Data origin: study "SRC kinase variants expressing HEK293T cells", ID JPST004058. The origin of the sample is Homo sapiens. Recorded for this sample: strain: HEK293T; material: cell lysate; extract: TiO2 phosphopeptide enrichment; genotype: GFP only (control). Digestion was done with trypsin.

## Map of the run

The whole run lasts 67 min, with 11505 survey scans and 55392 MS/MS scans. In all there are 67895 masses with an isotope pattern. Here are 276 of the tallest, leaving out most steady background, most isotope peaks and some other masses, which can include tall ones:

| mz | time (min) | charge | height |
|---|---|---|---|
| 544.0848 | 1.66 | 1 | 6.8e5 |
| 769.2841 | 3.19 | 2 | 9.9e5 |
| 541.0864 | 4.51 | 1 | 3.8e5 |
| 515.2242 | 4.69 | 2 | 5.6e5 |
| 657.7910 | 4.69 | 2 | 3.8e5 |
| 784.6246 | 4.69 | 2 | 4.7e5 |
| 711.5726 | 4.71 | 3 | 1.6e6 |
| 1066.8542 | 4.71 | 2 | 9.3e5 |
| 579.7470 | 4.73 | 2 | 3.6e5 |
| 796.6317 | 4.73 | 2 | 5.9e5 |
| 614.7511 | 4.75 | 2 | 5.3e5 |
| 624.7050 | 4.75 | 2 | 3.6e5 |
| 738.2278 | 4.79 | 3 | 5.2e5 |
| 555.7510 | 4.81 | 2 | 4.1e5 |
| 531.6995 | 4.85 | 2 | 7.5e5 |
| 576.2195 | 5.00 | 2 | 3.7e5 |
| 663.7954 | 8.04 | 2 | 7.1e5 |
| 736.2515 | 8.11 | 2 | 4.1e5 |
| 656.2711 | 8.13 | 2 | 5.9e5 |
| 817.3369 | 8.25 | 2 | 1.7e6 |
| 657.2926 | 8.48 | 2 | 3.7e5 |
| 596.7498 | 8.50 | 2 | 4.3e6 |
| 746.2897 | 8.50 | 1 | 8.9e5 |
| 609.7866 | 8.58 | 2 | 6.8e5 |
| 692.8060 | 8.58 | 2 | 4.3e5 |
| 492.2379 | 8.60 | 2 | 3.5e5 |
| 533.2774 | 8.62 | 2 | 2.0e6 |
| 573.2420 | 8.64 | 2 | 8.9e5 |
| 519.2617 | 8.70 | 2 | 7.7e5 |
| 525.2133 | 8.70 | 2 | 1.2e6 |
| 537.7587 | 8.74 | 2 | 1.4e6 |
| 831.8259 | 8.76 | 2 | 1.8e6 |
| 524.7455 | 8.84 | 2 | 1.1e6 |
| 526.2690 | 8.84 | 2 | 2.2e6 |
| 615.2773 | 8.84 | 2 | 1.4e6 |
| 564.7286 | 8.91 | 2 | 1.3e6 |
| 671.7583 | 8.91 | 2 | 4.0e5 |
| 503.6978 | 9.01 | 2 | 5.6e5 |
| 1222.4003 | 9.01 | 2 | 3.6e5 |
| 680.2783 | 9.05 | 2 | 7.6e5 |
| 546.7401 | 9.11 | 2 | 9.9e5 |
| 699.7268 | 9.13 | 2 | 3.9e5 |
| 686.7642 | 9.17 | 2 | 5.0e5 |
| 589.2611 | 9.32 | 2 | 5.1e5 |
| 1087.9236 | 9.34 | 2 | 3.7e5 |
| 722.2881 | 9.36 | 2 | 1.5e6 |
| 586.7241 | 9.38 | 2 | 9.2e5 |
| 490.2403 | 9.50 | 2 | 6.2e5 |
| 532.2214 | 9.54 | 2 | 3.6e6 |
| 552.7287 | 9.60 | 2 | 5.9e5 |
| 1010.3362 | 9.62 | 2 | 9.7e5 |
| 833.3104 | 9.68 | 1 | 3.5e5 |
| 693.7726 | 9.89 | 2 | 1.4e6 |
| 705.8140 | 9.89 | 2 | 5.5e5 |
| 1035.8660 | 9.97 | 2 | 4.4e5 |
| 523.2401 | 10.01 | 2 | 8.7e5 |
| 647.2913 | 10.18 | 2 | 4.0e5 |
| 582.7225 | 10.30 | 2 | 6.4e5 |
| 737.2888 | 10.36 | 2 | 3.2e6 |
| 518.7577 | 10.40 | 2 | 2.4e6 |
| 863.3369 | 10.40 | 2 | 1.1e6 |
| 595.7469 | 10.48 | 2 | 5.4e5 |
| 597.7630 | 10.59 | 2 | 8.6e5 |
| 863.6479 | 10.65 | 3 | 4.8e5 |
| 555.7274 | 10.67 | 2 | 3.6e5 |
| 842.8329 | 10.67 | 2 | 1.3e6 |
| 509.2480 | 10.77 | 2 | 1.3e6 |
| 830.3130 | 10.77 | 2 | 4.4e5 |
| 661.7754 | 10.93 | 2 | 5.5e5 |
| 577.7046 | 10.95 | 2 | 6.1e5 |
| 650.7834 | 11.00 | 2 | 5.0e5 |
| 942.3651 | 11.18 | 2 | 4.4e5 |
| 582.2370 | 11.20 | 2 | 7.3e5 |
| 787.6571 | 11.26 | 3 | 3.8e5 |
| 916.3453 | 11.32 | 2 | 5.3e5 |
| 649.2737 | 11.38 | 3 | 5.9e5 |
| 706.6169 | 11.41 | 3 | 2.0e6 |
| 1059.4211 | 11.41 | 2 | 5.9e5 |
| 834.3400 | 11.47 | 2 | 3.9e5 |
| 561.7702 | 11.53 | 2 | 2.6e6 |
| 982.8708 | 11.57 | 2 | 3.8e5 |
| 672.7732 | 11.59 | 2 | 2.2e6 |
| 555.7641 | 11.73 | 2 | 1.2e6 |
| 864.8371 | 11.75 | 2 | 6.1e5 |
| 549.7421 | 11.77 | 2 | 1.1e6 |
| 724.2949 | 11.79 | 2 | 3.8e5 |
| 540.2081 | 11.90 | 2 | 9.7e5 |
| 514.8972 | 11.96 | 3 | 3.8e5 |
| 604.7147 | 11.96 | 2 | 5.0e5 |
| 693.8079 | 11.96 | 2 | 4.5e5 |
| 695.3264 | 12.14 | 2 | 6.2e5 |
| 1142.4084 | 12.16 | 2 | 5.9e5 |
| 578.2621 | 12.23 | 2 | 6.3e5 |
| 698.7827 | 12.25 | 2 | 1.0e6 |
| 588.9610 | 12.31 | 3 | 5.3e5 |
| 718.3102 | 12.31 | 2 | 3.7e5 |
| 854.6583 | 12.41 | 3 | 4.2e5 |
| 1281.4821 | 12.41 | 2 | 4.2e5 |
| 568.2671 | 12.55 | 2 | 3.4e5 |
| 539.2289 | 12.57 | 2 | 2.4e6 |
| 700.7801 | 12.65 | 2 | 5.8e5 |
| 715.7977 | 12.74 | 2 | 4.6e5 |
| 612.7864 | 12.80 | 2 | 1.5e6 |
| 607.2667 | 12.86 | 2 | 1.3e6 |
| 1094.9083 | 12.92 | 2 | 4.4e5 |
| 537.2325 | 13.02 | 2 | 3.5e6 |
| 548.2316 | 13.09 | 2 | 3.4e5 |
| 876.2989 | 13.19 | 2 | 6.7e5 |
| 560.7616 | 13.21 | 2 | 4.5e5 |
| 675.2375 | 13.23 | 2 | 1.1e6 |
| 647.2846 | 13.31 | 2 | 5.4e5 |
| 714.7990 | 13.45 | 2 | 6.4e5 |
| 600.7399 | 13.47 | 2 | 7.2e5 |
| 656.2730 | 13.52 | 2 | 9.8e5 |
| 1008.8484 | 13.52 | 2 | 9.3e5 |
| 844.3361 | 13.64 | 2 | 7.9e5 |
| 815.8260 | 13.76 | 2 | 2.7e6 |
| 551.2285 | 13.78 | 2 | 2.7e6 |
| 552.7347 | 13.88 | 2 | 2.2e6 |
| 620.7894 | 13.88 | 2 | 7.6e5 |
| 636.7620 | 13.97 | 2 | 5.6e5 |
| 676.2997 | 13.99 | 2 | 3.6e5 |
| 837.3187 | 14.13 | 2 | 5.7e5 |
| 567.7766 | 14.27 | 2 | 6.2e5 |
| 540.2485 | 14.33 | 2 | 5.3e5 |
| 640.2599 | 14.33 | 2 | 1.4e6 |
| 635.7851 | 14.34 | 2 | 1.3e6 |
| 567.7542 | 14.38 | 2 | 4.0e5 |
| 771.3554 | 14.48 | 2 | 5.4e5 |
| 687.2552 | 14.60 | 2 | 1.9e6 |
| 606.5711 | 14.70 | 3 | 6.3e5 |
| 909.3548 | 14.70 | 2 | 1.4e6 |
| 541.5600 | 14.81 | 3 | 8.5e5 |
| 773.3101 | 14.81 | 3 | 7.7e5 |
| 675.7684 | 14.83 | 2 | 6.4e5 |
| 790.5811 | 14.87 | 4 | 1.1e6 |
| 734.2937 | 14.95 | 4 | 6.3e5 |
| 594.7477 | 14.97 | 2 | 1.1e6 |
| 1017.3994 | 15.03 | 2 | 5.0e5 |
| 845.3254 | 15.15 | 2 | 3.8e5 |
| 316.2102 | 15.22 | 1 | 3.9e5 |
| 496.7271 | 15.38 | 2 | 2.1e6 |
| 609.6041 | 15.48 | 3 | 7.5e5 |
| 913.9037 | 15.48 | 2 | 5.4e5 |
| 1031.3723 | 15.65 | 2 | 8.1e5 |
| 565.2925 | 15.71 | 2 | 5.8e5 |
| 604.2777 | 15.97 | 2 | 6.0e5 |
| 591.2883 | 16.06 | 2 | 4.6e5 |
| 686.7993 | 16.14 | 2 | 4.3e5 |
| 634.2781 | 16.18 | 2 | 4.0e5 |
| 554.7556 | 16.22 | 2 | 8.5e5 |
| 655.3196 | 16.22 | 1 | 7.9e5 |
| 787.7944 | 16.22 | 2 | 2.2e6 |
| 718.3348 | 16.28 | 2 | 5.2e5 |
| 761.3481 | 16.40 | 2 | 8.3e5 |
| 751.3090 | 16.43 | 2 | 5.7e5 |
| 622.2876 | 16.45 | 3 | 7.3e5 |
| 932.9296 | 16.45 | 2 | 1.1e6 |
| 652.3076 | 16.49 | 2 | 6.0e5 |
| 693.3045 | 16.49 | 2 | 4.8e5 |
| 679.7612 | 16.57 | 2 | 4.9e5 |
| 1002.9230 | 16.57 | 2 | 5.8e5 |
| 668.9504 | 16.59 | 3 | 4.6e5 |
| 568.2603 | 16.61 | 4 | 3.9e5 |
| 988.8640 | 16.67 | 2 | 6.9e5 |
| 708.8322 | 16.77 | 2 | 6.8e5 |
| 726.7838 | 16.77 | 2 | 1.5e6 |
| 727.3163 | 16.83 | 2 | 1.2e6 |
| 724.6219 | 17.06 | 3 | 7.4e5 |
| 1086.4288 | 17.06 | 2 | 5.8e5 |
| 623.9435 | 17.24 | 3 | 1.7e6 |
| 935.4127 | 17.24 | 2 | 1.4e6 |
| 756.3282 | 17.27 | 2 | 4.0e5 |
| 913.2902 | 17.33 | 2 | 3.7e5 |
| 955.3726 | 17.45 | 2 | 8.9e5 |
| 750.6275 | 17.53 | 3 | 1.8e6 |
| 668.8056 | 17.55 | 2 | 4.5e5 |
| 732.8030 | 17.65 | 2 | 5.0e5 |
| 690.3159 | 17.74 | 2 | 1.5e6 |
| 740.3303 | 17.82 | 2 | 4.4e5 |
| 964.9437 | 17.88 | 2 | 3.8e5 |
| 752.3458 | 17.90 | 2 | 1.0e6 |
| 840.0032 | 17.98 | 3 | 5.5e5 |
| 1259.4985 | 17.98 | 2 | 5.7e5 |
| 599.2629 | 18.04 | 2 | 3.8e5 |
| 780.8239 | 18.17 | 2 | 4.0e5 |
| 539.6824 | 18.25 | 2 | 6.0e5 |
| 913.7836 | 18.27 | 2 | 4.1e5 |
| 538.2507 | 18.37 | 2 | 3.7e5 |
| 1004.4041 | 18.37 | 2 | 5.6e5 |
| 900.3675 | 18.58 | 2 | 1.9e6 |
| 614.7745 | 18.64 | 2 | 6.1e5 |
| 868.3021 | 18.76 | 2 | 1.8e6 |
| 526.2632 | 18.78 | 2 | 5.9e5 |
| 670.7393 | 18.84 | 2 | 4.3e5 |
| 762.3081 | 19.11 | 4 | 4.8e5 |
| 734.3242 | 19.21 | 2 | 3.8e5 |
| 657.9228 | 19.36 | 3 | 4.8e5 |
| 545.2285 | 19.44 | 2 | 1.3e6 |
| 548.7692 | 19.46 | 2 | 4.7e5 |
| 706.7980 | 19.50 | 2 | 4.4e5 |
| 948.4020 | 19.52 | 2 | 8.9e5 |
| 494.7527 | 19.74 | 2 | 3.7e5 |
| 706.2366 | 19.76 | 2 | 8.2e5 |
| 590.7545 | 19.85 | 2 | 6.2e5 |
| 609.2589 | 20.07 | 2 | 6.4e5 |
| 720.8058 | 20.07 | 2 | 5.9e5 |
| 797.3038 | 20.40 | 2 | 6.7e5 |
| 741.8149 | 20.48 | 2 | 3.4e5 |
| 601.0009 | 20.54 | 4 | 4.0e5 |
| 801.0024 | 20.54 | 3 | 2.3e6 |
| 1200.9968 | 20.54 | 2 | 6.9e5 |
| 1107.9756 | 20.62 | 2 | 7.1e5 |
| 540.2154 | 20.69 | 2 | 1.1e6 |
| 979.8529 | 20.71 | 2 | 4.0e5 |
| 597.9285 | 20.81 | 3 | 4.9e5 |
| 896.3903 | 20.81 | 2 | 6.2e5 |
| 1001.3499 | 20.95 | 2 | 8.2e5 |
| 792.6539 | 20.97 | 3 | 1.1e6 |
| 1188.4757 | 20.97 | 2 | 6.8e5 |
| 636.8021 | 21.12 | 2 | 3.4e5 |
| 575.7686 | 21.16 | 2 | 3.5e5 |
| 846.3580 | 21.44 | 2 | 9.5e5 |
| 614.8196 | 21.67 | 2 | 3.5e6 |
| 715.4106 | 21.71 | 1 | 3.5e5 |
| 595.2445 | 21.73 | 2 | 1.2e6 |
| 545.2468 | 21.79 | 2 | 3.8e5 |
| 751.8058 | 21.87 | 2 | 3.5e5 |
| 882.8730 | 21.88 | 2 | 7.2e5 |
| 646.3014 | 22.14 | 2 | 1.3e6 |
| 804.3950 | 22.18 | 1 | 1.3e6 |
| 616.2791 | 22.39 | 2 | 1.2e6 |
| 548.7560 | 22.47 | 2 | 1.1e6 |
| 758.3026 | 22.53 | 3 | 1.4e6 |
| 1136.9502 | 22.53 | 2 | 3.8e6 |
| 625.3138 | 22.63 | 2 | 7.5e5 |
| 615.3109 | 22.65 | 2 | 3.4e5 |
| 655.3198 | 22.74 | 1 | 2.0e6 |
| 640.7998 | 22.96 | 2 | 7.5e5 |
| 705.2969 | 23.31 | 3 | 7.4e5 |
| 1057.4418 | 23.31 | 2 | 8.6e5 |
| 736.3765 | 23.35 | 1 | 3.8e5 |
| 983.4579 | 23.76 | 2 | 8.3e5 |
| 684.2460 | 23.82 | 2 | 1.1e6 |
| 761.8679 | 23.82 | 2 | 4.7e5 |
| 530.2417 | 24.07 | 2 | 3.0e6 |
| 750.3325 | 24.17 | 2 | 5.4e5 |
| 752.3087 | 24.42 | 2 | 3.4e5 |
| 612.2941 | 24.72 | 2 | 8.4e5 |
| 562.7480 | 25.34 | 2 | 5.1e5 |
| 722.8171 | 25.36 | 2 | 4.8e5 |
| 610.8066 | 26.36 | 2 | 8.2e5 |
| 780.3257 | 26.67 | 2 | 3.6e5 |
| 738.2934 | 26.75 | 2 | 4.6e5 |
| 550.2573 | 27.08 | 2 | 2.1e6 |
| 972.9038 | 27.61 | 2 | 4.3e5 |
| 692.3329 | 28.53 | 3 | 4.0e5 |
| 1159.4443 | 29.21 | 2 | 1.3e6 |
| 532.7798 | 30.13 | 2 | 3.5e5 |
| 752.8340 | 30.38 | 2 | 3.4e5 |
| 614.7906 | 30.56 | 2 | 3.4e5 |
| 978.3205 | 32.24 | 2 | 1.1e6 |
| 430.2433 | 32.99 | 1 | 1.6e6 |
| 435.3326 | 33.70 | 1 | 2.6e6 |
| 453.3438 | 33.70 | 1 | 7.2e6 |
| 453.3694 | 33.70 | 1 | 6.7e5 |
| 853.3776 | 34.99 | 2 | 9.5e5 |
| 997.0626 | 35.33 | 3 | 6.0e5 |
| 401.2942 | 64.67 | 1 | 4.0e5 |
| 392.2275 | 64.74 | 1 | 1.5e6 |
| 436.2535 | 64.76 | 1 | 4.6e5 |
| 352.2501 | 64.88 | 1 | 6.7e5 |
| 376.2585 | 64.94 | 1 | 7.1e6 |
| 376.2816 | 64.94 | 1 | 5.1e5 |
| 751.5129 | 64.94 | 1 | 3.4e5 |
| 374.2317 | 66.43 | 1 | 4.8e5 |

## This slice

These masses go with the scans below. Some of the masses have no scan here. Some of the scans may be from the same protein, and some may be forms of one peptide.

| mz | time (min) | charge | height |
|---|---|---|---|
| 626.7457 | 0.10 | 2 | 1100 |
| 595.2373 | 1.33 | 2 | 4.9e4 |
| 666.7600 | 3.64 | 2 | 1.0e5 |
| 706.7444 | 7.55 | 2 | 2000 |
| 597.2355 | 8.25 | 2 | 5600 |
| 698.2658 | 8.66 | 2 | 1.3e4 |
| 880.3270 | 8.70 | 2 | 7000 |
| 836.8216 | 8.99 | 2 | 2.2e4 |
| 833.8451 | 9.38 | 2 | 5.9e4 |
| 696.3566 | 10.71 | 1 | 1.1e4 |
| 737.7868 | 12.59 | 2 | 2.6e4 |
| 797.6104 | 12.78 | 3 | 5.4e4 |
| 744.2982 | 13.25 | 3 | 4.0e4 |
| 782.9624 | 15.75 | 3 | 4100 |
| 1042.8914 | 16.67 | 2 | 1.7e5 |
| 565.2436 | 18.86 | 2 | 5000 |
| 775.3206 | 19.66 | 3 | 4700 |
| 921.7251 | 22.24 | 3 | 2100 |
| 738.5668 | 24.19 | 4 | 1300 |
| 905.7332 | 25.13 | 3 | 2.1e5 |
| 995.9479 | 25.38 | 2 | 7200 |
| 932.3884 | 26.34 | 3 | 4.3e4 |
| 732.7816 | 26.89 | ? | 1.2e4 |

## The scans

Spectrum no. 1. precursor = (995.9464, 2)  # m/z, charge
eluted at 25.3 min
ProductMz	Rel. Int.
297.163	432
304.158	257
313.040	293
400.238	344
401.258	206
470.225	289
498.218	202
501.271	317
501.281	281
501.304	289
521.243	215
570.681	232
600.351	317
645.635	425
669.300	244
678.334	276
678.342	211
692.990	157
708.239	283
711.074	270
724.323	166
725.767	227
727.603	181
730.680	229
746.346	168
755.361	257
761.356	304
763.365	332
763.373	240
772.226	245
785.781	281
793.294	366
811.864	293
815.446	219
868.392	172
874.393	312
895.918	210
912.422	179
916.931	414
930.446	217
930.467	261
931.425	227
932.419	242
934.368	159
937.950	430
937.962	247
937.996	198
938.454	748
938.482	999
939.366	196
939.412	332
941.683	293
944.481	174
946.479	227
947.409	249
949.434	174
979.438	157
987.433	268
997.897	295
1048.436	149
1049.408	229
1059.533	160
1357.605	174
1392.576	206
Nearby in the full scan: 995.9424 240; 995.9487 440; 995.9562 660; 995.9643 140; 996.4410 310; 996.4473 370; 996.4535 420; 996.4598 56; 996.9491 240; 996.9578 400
Best hit: [Gln->pyro-Glu]-QGSITS[Phospho]PQANEQSVTPQR
ID confidence: 0.85
Source protein: Serine/arginine repetitive matrix protein 2 (SRRM2, Q9UQ35)
Fragment matches:
400.24 → y3
470.23 → b5
501.28 → y4
521.24 → y9-NH3++
600.35 → y5
811.86 → y14++
815.45 → y7
868.39 → y15++
931.43 → y17-H2O++
944.48 → y8
949.43 → b10-H3PO4
987.43 → precursor-NH3++

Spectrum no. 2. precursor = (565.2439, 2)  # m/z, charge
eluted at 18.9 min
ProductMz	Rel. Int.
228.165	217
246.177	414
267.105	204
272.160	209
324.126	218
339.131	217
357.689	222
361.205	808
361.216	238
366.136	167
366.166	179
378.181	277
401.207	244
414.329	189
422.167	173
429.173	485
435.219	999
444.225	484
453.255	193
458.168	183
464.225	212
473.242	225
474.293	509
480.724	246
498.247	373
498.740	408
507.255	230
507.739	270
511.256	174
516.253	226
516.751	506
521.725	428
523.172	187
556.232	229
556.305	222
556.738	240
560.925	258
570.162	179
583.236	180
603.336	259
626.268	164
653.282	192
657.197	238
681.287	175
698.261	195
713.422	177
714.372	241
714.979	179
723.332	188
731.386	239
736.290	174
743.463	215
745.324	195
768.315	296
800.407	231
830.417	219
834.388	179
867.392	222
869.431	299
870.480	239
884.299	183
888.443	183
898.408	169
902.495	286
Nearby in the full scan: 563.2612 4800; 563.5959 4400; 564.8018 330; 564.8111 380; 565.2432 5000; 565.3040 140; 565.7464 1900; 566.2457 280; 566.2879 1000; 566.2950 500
Best hit: SGSS[Phospho]QELDVK
ID confidence: 0.80
Other contenders: SGS[Phospho]SQELDVK (confidence 0.15)
These differ only in where the modification sits.
Source protein: Serine/arginine repetitive matrix protein 2 (SRRM2, Q9UQ35)
Fragment matches for the leading candidate:
246.18 → y2
357.69 → y6-NH3++
361.21 → y3
429.17 → b5-H3PO4
444.23 → y8-H3PO4++
474.29 → y4
516.25 → precursor-H3PO4++
521.73 → y9++
556.23 → precursor-H2O++
556.74 → precursor-NH3++
603.34 → y5
714.37 → y6-NH3
731.39 → y6
800.41 → y7-H3PO4
884.30 → b8
898.41 → y7

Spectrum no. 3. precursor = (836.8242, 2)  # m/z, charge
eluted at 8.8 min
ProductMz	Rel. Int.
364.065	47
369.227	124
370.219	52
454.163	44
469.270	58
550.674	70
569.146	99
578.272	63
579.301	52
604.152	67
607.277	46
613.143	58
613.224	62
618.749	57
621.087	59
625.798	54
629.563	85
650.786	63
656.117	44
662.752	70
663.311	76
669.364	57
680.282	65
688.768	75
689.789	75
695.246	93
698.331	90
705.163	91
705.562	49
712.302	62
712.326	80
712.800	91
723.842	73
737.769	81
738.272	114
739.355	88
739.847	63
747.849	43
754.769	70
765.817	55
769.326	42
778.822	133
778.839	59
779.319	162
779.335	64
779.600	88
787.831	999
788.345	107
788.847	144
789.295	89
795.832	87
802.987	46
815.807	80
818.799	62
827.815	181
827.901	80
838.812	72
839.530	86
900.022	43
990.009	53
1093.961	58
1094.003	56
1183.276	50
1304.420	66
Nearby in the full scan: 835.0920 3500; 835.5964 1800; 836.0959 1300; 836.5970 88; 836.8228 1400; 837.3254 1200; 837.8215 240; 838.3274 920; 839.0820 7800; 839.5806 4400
Best hit: TPSRHSC[Carbamidomethyl]S[Phospho]GSS[Phospho]PPR
ID confidence: 0.35
Other contenders: TPSRHS[Phospho]C[Carbamidomethyl]SGSS[Phospho]PPR (confidence 0.30); TPS[Phospho]RHSC[Carbamidomethyl]SGSS[Phospho]PPR (confidence 0.05)
These differ only in where the modification sits.
Source protein: Serine/arginine repetitive matrix protein 2 (SRRM2, Q9UQ35), if the peptide is right
Fragment matches for the leading candidate:
369.23 → y3
579.30 → b5
680.28 → y6
737.77 → y12++
738.27 → y12++ isotope
787.83 → precursor-H3PO4++
827.82 → precursor-H2O++
1304.42 → b11

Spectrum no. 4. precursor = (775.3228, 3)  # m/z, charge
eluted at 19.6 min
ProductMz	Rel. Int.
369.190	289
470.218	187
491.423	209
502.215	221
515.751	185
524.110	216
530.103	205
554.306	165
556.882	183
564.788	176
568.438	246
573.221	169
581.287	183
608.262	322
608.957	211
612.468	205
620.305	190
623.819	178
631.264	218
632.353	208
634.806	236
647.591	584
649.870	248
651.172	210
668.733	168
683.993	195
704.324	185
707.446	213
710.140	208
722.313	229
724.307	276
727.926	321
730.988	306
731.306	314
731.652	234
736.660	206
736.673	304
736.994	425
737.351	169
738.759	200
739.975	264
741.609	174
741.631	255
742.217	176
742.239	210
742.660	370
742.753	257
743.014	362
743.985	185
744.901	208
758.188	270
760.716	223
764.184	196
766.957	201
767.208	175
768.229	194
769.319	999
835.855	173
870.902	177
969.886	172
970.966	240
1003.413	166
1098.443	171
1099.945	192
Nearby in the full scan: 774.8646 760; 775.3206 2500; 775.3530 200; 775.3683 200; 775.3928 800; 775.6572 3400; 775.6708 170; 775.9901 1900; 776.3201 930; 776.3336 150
Best hit: unknown

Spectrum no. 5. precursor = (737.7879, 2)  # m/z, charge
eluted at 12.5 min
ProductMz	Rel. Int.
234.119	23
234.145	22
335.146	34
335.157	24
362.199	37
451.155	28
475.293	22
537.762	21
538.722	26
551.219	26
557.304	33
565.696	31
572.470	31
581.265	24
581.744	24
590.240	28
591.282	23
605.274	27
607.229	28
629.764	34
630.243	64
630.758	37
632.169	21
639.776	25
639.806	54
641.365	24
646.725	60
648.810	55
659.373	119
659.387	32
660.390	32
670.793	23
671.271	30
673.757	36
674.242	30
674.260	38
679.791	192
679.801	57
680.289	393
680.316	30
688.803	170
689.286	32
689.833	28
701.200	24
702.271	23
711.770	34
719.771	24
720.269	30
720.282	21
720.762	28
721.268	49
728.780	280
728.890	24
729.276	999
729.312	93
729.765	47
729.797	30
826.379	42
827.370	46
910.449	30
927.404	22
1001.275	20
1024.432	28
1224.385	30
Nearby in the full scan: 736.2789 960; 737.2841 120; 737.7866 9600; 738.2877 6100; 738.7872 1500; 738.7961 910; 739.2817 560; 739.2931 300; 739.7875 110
Best hit: QSHS[Phospho]ES[Phospho]PSLQSK
ID confidence: 0.90
Other contenders: QS[Phospho]HSES[Phospho]PSLQSK (confidence 0.05)
These differ only in where the modification sits.
Source protein: Serine/arginine repetitive matrix protein 2 (SRRM2, Q9UQ35)
Fragment matches for the leading candidate:
234.15 → y2
335.15 → b3-H2O
362.20 → y3
475.29 → y4
551.22 → b5-H3PO4
630.24 → y10++
632.17 → b5-NH3
641.37 → y6-H2O
659.37 → y6
673.76 → y11++
674.26 → y11++ isotope
688.80 → precursor-H3PO4++
728.78 → precursor-H2O++
729.28 → precursor-NH3++
826.38 → y7
1024.43 → y9-H3PO4
1224.39 → b10-NH3

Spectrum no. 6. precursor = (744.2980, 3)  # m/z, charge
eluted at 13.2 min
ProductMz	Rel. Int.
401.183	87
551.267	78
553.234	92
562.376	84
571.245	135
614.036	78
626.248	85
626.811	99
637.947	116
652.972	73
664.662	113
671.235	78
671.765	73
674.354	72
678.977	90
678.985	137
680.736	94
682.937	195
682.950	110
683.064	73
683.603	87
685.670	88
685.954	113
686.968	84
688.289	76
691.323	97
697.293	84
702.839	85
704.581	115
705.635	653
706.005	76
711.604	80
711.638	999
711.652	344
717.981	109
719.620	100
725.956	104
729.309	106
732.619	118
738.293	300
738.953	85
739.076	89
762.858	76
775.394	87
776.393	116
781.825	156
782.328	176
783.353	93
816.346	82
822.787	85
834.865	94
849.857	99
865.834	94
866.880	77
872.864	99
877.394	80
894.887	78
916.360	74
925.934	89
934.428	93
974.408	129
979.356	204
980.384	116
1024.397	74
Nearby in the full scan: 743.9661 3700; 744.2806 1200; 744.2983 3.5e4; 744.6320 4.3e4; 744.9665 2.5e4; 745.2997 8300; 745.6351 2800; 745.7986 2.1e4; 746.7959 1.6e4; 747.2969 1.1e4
Best hit: GQSQTS[Phospho]PDHRS[Phospho]DTSSPEVR
ID confidence: 0.95
Source protein: Serine/arginine repetitive matrix protein 2 (SRRM2, Q9UQ35)
Fragment matches:
401.18 → b4
571.25 → b6-H3PO4
626.81 → y11-H3PO4++
671.24 → b11++
674.35 → y6
711.64 → precursor-H3PO4+++
738.29 → precursor-H2O+++
775.39 → y7
781.83 → y13++
782.33 → y13++ isotope
816.35 → y14-H3PO4++
822.79 → b14++
865.83 → b16-H3PO4++
866.88 → y15-H3PO4++
974.41 → y17-H3PO4++
979.36 → b17++

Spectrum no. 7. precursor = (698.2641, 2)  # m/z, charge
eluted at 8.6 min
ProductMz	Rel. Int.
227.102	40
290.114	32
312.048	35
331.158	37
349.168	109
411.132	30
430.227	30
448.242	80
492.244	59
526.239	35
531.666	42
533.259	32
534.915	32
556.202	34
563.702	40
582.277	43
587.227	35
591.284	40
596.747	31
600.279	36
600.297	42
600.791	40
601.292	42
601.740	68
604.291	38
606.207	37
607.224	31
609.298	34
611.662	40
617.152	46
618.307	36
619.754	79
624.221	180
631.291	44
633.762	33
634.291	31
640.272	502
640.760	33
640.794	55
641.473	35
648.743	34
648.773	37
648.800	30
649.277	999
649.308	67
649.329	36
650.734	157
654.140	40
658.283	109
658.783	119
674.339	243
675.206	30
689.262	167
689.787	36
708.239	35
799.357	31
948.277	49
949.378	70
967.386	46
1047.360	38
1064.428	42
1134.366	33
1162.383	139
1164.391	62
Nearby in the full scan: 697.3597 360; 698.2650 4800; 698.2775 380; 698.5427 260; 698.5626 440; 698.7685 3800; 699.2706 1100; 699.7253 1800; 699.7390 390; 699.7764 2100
Best hit: SRSGS[Phospho]S[Phospho]PEVDSK
ID confidence: 0.30
Other contenders: S[Phospho]RSGSS[Phospho]PEVDSK (confidence 0.20); SRS[Phospho]GSS[Phospho]PEVDSK (confidence 0.20); SRS[Phospho]GS[Phospho]SPEVDSK (confidence 0.05)
These differ only in where the modification sits.
Source protein: Serine/arginine repetitive matrix protein 2 (SRRM2, Q9UQ35), if the peptide is right
Fragment matches for the leading candidate:
227.10 → int(PE)
331.16 → y3-H2O
349.17 → y3
430.23 → y4-H2O
448.24 → y4
624.22 → b6-H3PO4
649.28 → precursor-H3PO4++
674.34 → y6
689.26 → precursor-H2O++
948.28 → b8
949.38 → b9-H3PO4
967.39 → y9-H3PO4
1047.36 → b9
1134.37 → y10-H2O
1162.38 → b10

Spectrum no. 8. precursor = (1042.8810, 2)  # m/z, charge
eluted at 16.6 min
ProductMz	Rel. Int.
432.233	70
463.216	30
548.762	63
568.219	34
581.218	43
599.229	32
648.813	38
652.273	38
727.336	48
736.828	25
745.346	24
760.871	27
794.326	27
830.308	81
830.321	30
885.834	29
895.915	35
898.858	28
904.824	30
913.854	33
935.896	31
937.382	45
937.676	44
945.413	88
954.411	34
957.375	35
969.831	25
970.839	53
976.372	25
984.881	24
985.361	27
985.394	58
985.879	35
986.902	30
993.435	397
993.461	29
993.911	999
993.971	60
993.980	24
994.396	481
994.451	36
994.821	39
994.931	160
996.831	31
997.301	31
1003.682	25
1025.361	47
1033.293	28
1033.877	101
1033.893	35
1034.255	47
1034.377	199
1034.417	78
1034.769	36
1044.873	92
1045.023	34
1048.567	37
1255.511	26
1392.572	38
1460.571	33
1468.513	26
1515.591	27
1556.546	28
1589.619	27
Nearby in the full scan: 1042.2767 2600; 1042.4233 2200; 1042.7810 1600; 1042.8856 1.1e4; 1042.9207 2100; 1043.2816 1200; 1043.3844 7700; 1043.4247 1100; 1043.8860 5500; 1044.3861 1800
Best hit: DGS[Phospho]GTPSRHS[Phospho]LSGSS[Phospho]PGMK
ID confidence: 0.15
Other contenders: DGSGT[Phospho]PSRHS[Phospho]LSGSS[Phospho]PGMK (confidence 0.15); DGS[Phospho]GTPS[Phospho]RHSLSGSS[Phospho]PGMK (confidence 0.10); DGSGT[Phospho]PS[Phospho]RHSLSGSS[Phospho]PGMK (confidence 0.10)
These differ only in where the modification sits.
Source protein: Serine/arginine repetitive matrix protein 2 (SRRM2, Q9UQ35), if the peptide is right
Fragment matches for the leading candidate:
432.23 → y4
581.22 → y5-H2O
599.23 → y5
745.35 → y14-H3PO4++
794.33 → y14++
830.31 → y8
957.38 → b9-H2O
969.83 → b18++
976.37 → y18-H2O++
985.36 → y18++
993.91 → precursor-H3PO4++
1033.88 → precursor-H2O++
1034.38 → precursor-NH3++
1468.51 → b14-H2O

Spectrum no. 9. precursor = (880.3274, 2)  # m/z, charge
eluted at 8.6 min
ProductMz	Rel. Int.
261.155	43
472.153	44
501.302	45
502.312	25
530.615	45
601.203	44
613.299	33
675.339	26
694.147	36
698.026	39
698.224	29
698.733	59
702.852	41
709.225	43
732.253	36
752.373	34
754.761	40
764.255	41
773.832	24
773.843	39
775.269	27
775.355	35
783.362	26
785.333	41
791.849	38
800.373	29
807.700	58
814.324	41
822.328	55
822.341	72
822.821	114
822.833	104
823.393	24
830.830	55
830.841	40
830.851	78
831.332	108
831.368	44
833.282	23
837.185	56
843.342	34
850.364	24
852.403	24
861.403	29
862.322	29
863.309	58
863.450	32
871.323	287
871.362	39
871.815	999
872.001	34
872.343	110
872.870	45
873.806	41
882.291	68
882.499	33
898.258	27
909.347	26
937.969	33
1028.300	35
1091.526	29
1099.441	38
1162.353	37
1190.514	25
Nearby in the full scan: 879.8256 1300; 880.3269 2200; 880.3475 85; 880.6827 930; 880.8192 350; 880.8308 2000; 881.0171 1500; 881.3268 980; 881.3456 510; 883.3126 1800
Best hit: not identified

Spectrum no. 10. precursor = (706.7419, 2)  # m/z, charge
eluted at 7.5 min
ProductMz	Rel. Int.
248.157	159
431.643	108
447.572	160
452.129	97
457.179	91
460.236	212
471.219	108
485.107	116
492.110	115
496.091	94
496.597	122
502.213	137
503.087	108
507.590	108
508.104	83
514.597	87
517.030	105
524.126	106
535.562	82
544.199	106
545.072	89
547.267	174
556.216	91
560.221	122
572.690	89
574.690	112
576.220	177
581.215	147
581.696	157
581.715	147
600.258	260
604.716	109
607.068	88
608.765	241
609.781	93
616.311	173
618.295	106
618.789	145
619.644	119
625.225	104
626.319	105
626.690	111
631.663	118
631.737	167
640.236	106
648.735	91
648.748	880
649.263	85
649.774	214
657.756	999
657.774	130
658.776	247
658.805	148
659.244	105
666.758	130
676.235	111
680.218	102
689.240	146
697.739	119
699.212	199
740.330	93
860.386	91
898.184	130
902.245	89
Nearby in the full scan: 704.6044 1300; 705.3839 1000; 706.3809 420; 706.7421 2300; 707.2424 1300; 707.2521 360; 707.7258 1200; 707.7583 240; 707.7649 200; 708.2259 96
Best hit: YSHS[Phospho]GSSS[Phospho]PDTK
ID confidence: 0.35
Other contenders: YSHS[Phospho]GSS[Phospho]SPDTK (confidence 0.35); YSHS[Phospho]GS[Phospho]SSPDTK (confidence 0.15)
These differ only in where the modification sits.
Source protein: Serine/arginine repetitive matrix protein 2 (SRRM2, Q9UQ35)
Fragment matches for the leading candidate:
248.16 → y2
457.18 → b4-H3PO4
460.24 → y4
572.69 → y10-H2O++
576.22 → y11-H3PO4++
581.70 → y10++
657.76 → precursor-H3PO4++
697.74 → precursor-H2O++
699.21 → b6

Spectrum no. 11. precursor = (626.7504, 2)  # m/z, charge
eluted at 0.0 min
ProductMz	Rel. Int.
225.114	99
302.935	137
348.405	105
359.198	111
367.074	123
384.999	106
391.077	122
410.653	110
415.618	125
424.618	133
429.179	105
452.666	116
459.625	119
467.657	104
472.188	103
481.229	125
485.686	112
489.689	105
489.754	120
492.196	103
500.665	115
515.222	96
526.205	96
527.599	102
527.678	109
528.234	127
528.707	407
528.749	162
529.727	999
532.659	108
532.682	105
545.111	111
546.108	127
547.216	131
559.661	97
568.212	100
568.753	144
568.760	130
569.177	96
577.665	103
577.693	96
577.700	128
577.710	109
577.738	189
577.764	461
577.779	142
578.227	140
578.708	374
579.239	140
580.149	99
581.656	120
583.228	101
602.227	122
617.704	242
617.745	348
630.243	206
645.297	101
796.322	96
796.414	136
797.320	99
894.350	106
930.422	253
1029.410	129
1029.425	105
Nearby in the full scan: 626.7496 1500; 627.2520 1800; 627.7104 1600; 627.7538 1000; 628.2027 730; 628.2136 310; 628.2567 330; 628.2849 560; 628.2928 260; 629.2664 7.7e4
Best hit: SHSGSSSPS[Phospho]PSR
ID confidence: 0.90
Source protein: Serine/arginine repetitive matrix protein 2 (SRRM2, Q9UQ35)
Fragment matches:
359.20 → y3
526.21 → y4
577.76 → precursor-H3PO4++
583.23 → y11++
617.75 → precursor-H2O++
630.24 → b7
796.32 → b9-H3PO4
797.32 → y7
930.42 → y10-H3PO4

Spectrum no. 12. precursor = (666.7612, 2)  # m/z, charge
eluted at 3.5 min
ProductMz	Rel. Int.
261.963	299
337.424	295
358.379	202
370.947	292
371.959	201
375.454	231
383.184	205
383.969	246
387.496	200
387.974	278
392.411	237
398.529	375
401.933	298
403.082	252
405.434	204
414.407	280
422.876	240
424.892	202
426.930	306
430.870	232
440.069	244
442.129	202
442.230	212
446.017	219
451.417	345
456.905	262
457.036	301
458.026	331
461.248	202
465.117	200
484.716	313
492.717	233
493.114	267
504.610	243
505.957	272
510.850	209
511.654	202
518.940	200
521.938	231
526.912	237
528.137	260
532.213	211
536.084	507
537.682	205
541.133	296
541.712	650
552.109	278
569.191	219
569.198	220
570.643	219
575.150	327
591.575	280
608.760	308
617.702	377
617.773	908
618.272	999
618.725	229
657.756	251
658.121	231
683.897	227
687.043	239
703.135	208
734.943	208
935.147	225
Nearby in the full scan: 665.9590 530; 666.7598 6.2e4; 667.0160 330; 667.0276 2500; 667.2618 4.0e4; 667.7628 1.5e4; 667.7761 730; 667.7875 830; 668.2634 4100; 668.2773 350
Best hit: YSHS[Phospho]GSSSPDTK
ID confidence: 0.40
Other contenders: YSHSGSSS[Phospho]PDTK (confidence 0.05); YSHSGSSSPDT[Phospho]K (confidence 0.05)
These differ only in where the modification sits.
Source protein: Serine/arginine repetitive matrix protein 2 (SRRM2, Q9UQ35), if the peptide is right
Fragment matches for the leading candidate:
442.23 → y4-H2O
492.72 → y10-H3PO4++
541.71 → y10++
617.77 → precursor-H3PO4++
618.27 → precursor-H3PO4++ isotope
657.76 → precursor-H2O++

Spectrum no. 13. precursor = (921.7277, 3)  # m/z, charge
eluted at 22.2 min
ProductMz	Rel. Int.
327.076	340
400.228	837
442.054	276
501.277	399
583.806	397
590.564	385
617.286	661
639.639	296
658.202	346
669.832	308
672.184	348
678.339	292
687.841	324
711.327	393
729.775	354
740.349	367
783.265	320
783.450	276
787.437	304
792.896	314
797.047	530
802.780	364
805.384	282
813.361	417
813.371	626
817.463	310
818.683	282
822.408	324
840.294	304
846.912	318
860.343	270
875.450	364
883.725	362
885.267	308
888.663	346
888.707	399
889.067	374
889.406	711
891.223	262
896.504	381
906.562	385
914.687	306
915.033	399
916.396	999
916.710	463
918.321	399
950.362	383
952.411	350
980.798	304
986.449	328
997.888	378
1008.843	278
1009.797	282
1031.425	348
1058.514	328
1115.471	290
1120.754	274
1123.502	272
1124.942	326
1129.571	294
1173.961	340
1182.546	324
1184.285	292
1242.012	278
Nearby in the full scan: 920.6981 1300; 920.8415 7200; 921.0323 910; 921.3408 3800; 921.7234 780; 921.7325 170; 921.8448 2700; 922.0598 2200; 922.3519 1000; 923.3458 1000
Best hit: SGT[Phospho]PPRQGS[Phospho]ITS[Phospho]PQANEQSVTPQR
ID confidence: 0.15
Other contenders: S[Phospho]GT[Phospho]PPRQGSITS[Phospho]PQANEQSVTPQR (confidence 0.10); S[Phospho]GTPPRQGS[Phospho]ITS[Phospho]PQANEQSVTPQR (confidence 0.10); SGT[Phospho]PPRQGSIT[Phospho]S[Phospho]PQANEQSVTPQR (confidence 0.05)
These differ only in where the modification sits.
Source protein: Serine/arginine repetitive matrix protein 2 (SRRM2, Q9UQ35), if the peptide is right
Fragment matches for the leading candidate:
400.23 → y3
501.28 → y4
813.37 → y21+++
889.07 → precursor-H3PO4+++
889.41 → precursor-H3PO4+++ isotope
1058.51 → y9
1129.57 → y10
1173.96 → b21-NH3++

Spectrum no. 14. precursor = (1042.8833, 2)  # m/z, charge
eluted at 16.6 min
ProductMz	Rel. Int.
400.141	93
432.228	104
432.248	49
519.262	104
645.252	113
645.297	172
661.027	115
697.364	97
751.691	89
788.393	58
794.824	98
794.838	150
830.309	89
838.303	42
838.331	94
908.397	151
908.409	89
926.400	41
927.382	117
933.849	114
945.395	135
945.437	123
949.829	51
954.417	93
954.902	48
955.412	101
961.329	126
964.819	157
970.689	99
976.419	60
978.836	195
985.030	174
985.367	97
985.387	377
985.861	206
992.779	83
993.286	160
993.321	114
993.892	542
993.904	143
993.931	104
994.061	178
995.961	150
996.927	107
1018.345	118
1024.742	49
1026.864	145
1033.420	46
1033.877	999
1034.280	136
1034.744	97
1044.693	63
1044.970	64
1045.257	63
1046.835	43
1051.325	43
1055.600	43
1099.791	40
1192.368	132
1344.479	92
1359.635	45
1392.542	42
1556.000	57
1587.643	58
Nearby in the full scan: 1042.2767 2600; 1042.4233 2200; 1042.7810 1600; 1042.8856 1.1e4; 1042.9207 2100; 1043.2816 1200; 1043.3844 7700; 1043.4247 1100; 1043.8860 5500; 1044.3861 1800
Best hit: DGS[Phospho]GTPSRHS[Phospho]LSGS[Phospho]SPGMK
ID confidence: 0.20
Other contenders: DGSGT[Phospho]PSRHS[Phospho]LSGS[Phospho]SPGMK (confidence 0.15); DGS[Phospho]GTPSRHS[Phospho]LSGSS[Phospho]PGMK (confidence 0.05); DGS[Phospho]GTPSRHS[Phospho]LS[Phospho]GSSPGMK (confidence 0.05)
These differ only in where the modification sits.
Source protein: Serine/arginine repetitive matrix protein 2 (SRRM2, Q9UQ35), if the peptide is right
Fragment matches for the leading candidate:
400.14 → b5-H3PO4
432.23 → y4
519.26 → y5
645.25 → int(PSRHS[Phospho])
645.30 → y7-H3PO4
830.31 → y8
838.30 → b8
961.33 → b18-NH3++
985.37 → y18++
985.86 → y18++ isotope
993.89 → precursor-H3PO4++
1033.88 → precursor-H2O++
1587.64 → y14

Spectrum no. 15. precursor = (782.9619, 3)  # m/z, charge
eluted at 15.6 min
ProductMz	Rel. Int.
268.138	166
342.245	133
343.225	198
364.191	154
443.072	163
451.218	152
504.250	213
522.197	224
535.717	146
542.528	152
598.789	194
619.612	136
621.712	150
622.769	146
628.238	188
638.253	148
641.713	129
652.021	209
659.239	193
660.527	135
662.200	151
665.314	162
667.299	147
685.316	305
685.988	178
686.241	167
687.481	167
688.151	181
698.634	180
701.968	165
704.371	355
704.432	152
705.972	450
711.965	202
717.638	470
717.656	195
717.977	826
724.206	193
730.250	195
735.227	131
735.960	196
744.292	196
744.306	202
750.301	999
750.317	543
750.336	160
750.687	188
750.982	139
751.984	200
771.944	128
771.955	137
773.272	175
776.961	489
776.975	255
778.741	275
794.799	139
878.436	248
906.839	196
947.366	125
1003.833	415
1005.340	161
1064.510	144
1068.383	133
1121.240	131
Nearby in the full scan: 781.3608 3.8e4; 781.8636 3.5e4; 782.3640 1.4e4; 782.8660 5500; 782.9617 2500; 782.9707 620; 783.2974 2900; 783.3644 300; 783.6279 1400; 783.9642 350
Best hit: unassigned

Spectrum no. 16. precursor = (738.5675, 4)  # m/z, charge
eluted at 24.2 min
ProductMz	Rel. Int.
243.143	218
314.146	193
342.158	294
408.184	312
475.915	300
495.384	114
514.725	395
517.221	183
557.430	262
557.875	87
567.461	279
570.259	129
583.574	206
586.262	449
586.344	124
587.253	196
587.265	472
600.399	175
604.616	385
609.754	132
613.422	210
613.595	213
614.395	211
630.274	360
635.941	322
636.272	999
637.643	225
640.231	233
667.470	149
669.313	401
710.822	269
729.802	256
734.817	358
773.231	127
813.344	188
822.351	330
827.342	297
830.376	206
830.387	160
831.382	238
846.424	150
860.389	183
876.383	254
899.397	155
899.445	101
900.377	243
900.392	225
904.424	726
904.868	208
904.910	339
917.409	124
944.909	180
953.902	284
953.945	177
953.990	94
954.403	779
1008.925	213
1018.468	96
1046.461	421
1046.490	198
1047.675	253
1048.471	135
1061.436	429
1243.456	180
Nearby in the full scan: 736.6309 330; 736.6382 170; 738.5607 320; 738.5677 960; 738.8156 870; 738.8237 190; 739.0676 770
Best hit: RGEGDAPFSEPGTTS[Phospho]TQRPSS[Phospho]PETATK
ID confidence: 0.25
Other contenders: RGEGDAPFSEPGTT[Phospho]STQRPSS[Phospho]PETATK (confidence 0.10); RGEGDAPFSEPGTTS[Phospho]TQRPSSPET[Phospho]ATK (confidence 0.10); RGEGDAPFSEPGT[Phospho]TSTQRPSS[Phospho]PETATK (confidence 0.10)
These differ only in where the modification sits.
Source protein: Serine/arginine repetitive matrix protein 2 (SRRM2, Q9UQ35), if the peptide is right
Fragment matches for the leading candidate:
342.16 → b7++
514.73 → b10-H2O++
517.22 → y13+++
586.26 → b6
635.94 → y17+++
813.34 → y7
827.34 → b16-NH3++
830.38 → b8
876.38 → y15++
899.40 → b9-H2O
899.45 → y9-H3PO4
900.38 → y8
900.39 → b9-NH3
904.42 → y17-H3PO4++
904.87 → y16++
917.41 → b9
944.91 → y17-NH3++
1008.93 → y18-H2O++
1018.47 → a10
1046.46 → b10
1061.44 → y19++

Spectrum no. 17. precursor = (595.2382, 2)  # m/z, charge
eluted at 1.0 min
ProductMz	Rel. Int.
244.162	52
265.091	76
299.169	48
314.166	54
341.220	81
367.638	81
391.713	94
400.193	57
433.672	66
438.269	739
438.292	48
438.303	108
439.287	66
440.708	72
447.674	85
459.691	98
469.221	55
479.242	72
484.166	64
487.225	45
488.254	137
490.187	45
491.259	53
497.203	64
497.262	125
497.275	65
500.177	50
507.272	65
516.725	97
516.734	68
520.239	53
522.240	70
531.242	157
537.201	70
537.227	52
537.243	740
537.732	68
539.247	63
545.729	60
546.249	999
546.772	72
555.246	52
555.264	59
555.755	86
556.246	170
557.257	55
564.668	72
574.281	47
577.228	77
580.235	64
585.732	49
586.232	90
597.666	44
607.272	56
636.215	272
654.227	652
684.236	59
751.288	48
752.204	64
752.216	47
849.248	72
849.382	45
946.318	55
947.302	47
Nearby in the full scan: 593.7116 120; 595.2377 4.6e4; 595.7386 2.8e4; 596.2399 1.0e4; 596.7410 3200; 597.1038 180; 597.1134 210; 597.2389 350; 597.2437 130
Best hit: SRSS[Phospho]SS[Phospho]PPPK
ID confidence: 0.40
Other contenders: SRS[Phospho]SSS[Phospho]PPPK (confidence 0.25); S[Phospho]RSSSS[Phospho]PPPK (confidence 0.20); SRSSS[Phospho]S[Phospho]PPPK (confidence 0.10)
These differ only in where the modification sits.
Source protein: Serine/arginine repetitive matrix protein 2 (SRRM2, Q9UQ35)
Fragment matches for the leading candidate:
244.16 → y2
341.22 → y3
400.19 → b4-H3PO4
438.27 → y4
487.23 → b5-H3PO4
546.25 → precursor-H3PO4++
586.23 → precursor-H2O++
654.23 → b6-H3PO4
751.29 → b7-H3PO4
752.20 → b6
849.25 → b7
946.32 → b8

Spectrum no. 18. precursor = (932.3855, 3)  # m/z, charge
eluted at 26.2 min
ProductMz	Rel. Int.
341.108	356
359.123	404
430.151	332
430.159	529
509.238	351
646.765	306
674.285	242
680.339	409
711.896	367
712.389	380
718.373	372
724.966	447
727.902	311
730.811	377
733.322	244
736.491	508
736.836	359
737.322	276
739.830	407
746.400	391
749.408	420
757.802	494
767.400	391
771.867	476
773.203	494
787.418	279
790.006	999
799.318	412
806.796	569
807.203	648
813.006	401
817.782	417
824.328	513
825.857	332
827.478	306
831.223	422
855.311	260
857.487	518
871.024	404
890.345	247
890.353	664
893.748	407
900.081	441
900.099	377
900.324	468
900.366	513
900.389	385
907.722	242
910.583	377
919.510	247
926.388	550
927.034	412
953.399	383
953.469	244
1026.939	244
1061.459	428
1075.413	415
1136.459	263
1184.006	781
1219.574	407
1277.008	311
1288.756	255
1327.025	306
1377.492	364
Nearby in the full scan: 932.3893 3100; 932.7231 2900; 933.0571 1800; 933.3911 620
Best hit: GEGDAPFSEPGTTSTQRPS[Phospho]S[Phospho]PETATK
ID confidence: 0.15
Other contenders: GEGDAPFSEPGTTS[Phospho]TQRPSS[Phospho]PETATK (confidence 0.10); GEGDAPFSEPGTTSTQRPSS[Phospho]PET[Phospho]ATK (confidence 0.05)
These differ only in where the modification sits.
Source protein: Serine/arginine repetitive matrix protein 2 (SRRM2, Q9UQ35), if the peptide is right
Fragment matches for the leading candidate:
341.11 → b4-H2O
359.12 → b4
430.16 → b5
674.29 → b7
825.86 → y14++
890.35 → b9
926.39 → precursor-H2O+++
953.40 → y17++
1061.46 → y19++
1075.41 → b20++

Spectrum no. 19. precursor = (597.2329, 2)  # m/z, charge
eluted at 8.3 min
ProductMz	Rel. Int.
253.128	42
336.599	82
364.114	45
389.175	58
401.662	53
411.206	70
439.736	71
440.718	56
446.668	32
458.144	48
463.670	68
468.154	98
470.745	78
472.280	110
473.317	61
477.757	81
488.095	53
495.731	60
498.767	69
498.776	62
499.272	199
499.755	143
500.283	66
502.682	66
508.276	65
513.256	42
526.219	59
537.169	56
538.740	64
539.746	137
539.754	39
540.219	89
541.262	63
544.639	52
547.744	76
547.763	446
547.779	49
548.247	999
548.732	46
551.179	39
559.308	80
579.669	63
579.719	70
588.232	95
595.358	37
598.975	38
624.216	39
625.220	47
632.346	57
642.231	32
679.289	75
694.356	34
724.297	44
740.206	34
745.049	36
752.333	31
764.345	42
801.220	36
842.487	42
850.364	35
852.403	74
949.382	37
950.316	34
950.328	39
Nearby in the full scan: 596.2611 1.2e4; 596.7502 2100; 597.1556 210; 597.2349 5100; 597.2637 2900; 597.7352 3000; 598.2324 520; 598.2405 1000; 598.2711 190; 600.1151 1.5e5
Best hit: SRS[Phospho]GS[Phospho]SPEVK
ID confidence: 0.35
Other contenders: S[Phospho]RSGS[Phospho]SPEVK (confidence 0.25); S[Phospho]RS[Phospho]GSSPEVK (confidence 0.15); SRSGS[Phospho]S[Phospho]PEVK (confidence 0.05)
These differ only in where the modification sits.
Source protein: Serine/arginine repetitive matrix protein 2 (SRRM2, Q9UQ35)
Fragment matches for the leading candidate:
468.15 → b4
472.28 → y4
548.25 → precursor-H3PO4++
559.31 → y5
588.23 → precursor-H2O++
624.22 → b6-H3PO4
801.22 → b7-H2O
949.38 → b9-H3PO4
950.33 → y8

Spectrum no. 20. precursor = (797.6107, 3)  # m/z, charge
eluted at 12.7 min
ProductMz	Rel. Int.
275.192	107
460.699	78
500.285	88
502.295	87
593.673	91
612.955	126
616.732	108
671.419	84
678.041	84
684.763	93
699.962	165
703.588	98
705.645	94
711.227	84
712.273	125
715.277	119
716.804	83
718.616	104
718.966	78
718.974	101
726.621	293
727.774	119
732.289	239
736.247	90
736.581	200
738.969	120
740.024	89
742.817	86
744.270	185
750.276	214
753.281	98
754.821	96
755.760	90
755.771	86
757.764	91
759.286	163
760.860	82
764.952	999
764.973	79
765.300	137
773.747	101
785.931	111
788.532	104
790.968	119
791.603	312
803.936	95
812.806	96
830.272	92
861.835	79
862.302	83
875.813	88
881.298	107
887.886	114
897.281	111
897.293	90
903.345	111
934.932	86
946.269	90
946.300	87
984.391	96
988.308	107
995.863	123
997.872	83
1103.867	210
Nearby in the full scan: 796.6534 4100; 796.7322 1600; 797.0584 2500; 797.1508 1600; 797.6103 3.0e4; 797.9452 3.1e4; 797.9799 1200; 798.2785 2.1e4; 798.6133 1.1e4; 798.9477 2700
Best hit: GQSQTS[Phospho]PDHRS[Phospho]DTS[Phospho]S[Phospho]PEVR
ID confidence: 0.15
Other contenders: GQSQTS[Phospho]PDHRS[Phospho]DT[Phospho]SS[Phospho]PEVR (confidence 0.05); GQSQTS[Phospho]PDHRSDT[Phospho]S[Phospho]S[Phospho]PEVR (confidence 0.05)
These differ only in where the modification sits.
Source protein: Serine/arginine repetitive matrix protein 2 (SRRM2, Q9UQ35), if the peptide is right
Fragment matches for the leading candidate:
460.70 → b9-H3PO4++
500.29 → y4
755.76 → y11++
764.95 → precursor-H3PO4+++
791.60 → precursor-H2O+++
812.81 → y13-H3PO4++
881.30 → b8
897.28 → b15-H3PO4++
946.27 → b15++

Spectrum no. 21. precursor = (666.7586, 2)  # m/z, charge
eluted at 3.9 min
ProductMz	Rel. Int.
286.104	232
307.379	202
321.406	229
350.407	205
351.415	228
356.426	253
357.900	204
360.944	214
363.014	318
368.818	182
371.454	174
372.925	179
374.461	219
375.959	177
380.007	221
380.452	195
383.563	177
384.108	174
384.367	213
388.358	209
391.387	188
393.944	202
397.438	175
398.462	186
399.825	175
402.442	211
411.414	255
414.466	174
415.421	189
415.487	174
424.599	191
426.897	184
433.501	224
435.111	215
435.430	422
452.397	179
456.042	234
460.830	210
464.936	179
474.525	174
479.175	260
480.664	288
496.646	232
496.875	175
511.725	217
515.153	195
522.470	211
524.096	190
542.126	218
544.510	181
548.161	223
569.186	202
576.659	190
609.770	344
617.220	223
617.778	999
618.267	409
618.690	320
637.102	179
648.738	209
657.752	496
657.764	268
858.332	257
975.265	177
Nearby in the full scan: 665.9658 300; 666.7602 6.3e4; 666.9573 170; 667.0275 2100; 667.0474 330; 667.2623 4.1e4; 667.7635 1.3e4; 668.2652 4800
Best hit: YSHS[Phospho]GSSSPDTK
ID confidence: 0.35
Other contenders: YS[Phospho]HSGSSSPDTK (confidence 0.15)
These differ only in where the modification sits.
Source protein: Serine/arginine repetitive matrix protein 2 (SRRM2, Q9UQ35), if the peptide is right
Fragment matches for the leading candidate:
617.78 → precursor-H3PO4++
657.75 → precursor-H2O++

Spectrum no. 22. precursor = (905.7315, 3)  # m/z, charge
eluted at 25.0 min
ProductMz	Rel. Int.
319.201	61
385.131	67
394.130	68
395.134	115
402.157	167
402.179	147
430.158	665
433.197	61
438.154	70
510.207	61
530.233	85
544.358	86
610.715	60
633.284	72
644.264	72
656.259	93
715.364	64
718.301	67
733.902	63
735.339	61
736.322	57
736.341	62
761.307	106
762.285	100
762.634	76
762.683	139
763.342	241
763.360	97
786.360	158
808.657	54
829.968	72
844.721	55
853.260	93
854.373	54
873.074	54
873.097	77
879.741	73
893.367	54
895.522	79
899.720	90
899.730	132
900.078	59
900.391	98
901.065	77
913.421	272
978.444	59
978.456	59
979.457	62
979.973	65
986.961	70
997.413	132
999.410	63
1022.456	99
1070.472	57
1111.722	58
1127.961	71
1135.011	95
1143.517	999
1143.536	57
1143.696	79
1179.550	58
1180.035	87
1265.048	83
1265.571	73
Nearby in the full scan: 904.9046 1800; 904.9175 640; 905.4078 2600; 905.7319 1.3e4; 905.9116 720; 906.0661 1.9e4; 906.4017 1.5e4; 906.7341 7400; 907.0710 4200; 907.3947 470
Best hit: GEGDAPFSEPGTTSTQRPSS[Phospho]PETATK
ID confidence: 0.75
Other contenders: GEGDAPFSEPGTTSTQRPSSPET[Phospho]ATK (confidence 0.05)
These differ only in where the modification sits.
Source protein: Serine/arginine repetitive matrix protein 2 (SRRM2, Q9UQ35), if the peptide is right
Fragment matches for the leading candidate:
319.20 → y3
430.16 → b5
656.26 → b7-H2O
715.36 → y7-H3PO4
735.34 → y13++
761.31 → b8
873.07 → precursor-H3PO4+++
899.73 → precursor-H2O+++
913.42 → y17++
997.41 → y9
1135.01 → y21-NH3++
1143.52 → y21++
1265.05 → y24++

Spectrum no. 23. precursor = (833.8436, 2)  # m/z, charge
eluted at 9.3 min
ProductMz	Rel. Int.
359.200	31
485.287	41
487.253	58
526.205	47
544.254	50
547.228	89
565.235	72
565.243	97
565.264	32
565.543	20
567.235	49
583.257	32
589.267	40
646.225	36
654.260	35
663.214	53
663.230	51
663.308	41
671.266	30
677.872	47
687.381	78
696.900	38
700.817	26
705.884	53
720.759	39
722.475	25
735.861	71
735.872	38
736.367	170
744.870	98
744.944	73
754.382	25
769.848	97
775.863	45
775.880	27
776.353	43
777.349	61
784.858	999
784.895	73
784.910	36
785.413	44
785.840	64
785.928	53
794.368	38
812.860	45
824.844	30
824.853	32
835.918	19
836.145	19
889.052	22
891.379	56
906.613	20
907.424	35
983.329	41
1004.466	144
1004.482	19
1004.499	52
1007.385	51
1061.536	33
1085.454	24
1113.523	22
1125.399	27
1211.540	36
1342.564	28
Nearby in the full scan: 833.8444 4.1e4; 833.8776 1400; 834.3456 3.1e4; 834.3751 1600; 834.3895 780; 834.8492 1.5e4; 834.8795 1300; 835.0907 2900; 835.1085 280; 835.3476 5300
Best hit: VKSS[Phospho]T[Phospho]PPRQS[Phospho]PSR
ID confidence: 0.50
Other contenders: VKS[Phospho]ST[Phospho]PPRQS[Phospho]PSR (confidence 0.35)
These differ only in where the modification sits.
Source protein: Serine/arginine repetitive matrix protein 2 (SRRM2, Q9UQ35)
Fragment matches for the leading candidate:
359.20 → y3
526.21 → y4
544.25 → y9-H3PO4++
565.24 → b5-H3PO4
646.23 → b10-NH3++
654.26 → y5
663.21 → b5
671.27 → y11-H3PO4++
784.86 → precursor-H3PO4++
824.84 → precursor-H2O++
907.42 → y7
1004.47 → y8

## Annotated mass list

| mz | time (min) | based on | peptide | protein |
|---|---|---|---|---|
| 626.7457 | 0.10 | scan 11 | SHSGSSSPS[Phospho]PSR | SRRM2 |
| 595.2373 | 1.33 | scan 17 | SRSS[Phospho]SS[Phospho]PPPK (site uncertain) | SRRM2 |
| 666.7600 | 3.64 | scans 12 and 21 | YSHS[Phospho]GSSSPDTK (only a guess) | SRRM2, if the peptide is right |
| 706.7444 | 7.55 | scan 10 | YSHS[Phospho]GSSS[Phospho]PDTK (site uncertain) | SRRM2 |
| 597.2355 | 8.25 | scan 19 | SRS[Phospho]GS[Phospho]SPEVK (site uncertain) | SRRM2 |
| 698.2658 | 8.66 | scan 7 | SRSGS[Phospho]S[Phospho]PEVDSK (only a guess) | SRRM2, if the peptide is right |
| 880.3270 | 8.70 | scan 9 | unlabelled | - |
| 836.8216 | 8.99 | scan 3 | TPSRHSC[Carbamidomethyl]S[Phospho]GSS[Phospho]PPR (only a guess) | SRRM2, if the peptide is right |
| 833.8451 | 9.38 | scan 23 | VKSS[Phospho]T[Phospho]PPRQS[Phospho]PSR (site uncertain) | SRRM2 |
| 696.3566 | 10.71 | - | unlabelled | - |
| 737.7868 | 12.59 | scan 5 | QSHS[Phospho]ES[Phospho]PSLQSK (site uncertain) | SRRM2 |
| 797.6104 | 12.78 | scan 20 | GQSQTS[Phospho]PDHRS[Phospho]DTS[Phospho]S[Phospho]PEVR (only a guess) | SRRM2, if the peptide is right |
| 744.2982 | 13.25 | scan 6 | GQSQTS[Phospho]PDHRS[Phospho]DTSSPEVR | SRRM2 |
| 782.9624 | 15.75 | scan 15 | unlabelled | - |
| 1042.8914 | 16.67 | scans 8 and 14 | DGS[Phospho]GTPSRHS[Phospho]LSGS[Phospho]SPGMK (only a guess) | SRRM2, if the peptide is right |
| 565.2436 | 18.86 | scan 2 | SGSS[Phospho]QELDVK (site uncertain) | SRRM2 |
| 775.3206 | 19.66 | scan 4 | unlabelled | - |
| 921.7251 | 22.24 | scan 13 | SGT[Phospho]PPRQGS[Phospho]ITS[Phospho]PQANEQSVTPQR (only a guess) | SRRM2, if the peptide is right |
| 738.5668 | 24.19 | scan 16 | RGEGDAPFSEPGTTS[Phospho]TQRPSS[Phospho]PETATK (only a guess) | SRRM2, if the peptide is right |
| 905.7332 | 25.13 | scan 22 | GEGDAPFSEPGTTSTQRPSS[Phospho]PETATK (uncertain) | SRRM2, if the peptide is right |
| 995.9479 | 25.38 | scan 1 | [Gln->pyro-Glu]-QGSITS[Phospho]PQANEQSVTPQR | SRRM2 |
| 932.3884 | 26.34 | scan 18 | GEGDAPFSEPGTTSTQRPS[Phospho]S[Phospho]PETATK (only a guess) | SRRM2, if the peptide is right |
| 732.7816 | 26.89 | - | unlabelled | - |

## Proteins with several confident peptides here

- Scans 1, 2, 5, 6, 10, 11, 17, 19 and 23: 9 peptides of Serine/arginine repetitive matrix protein 2 (SRRM2, Q9UQ35). These scans cover residues 815-824, 852-869, 899-911, 929-940, 967-978, 1059-1089, 1539-1548 and 1596-1605 of its 2752 residues. Scans 3, 7, 8, 12, 13, 14, 16, 18, 20, 21 and 22 may belong here too.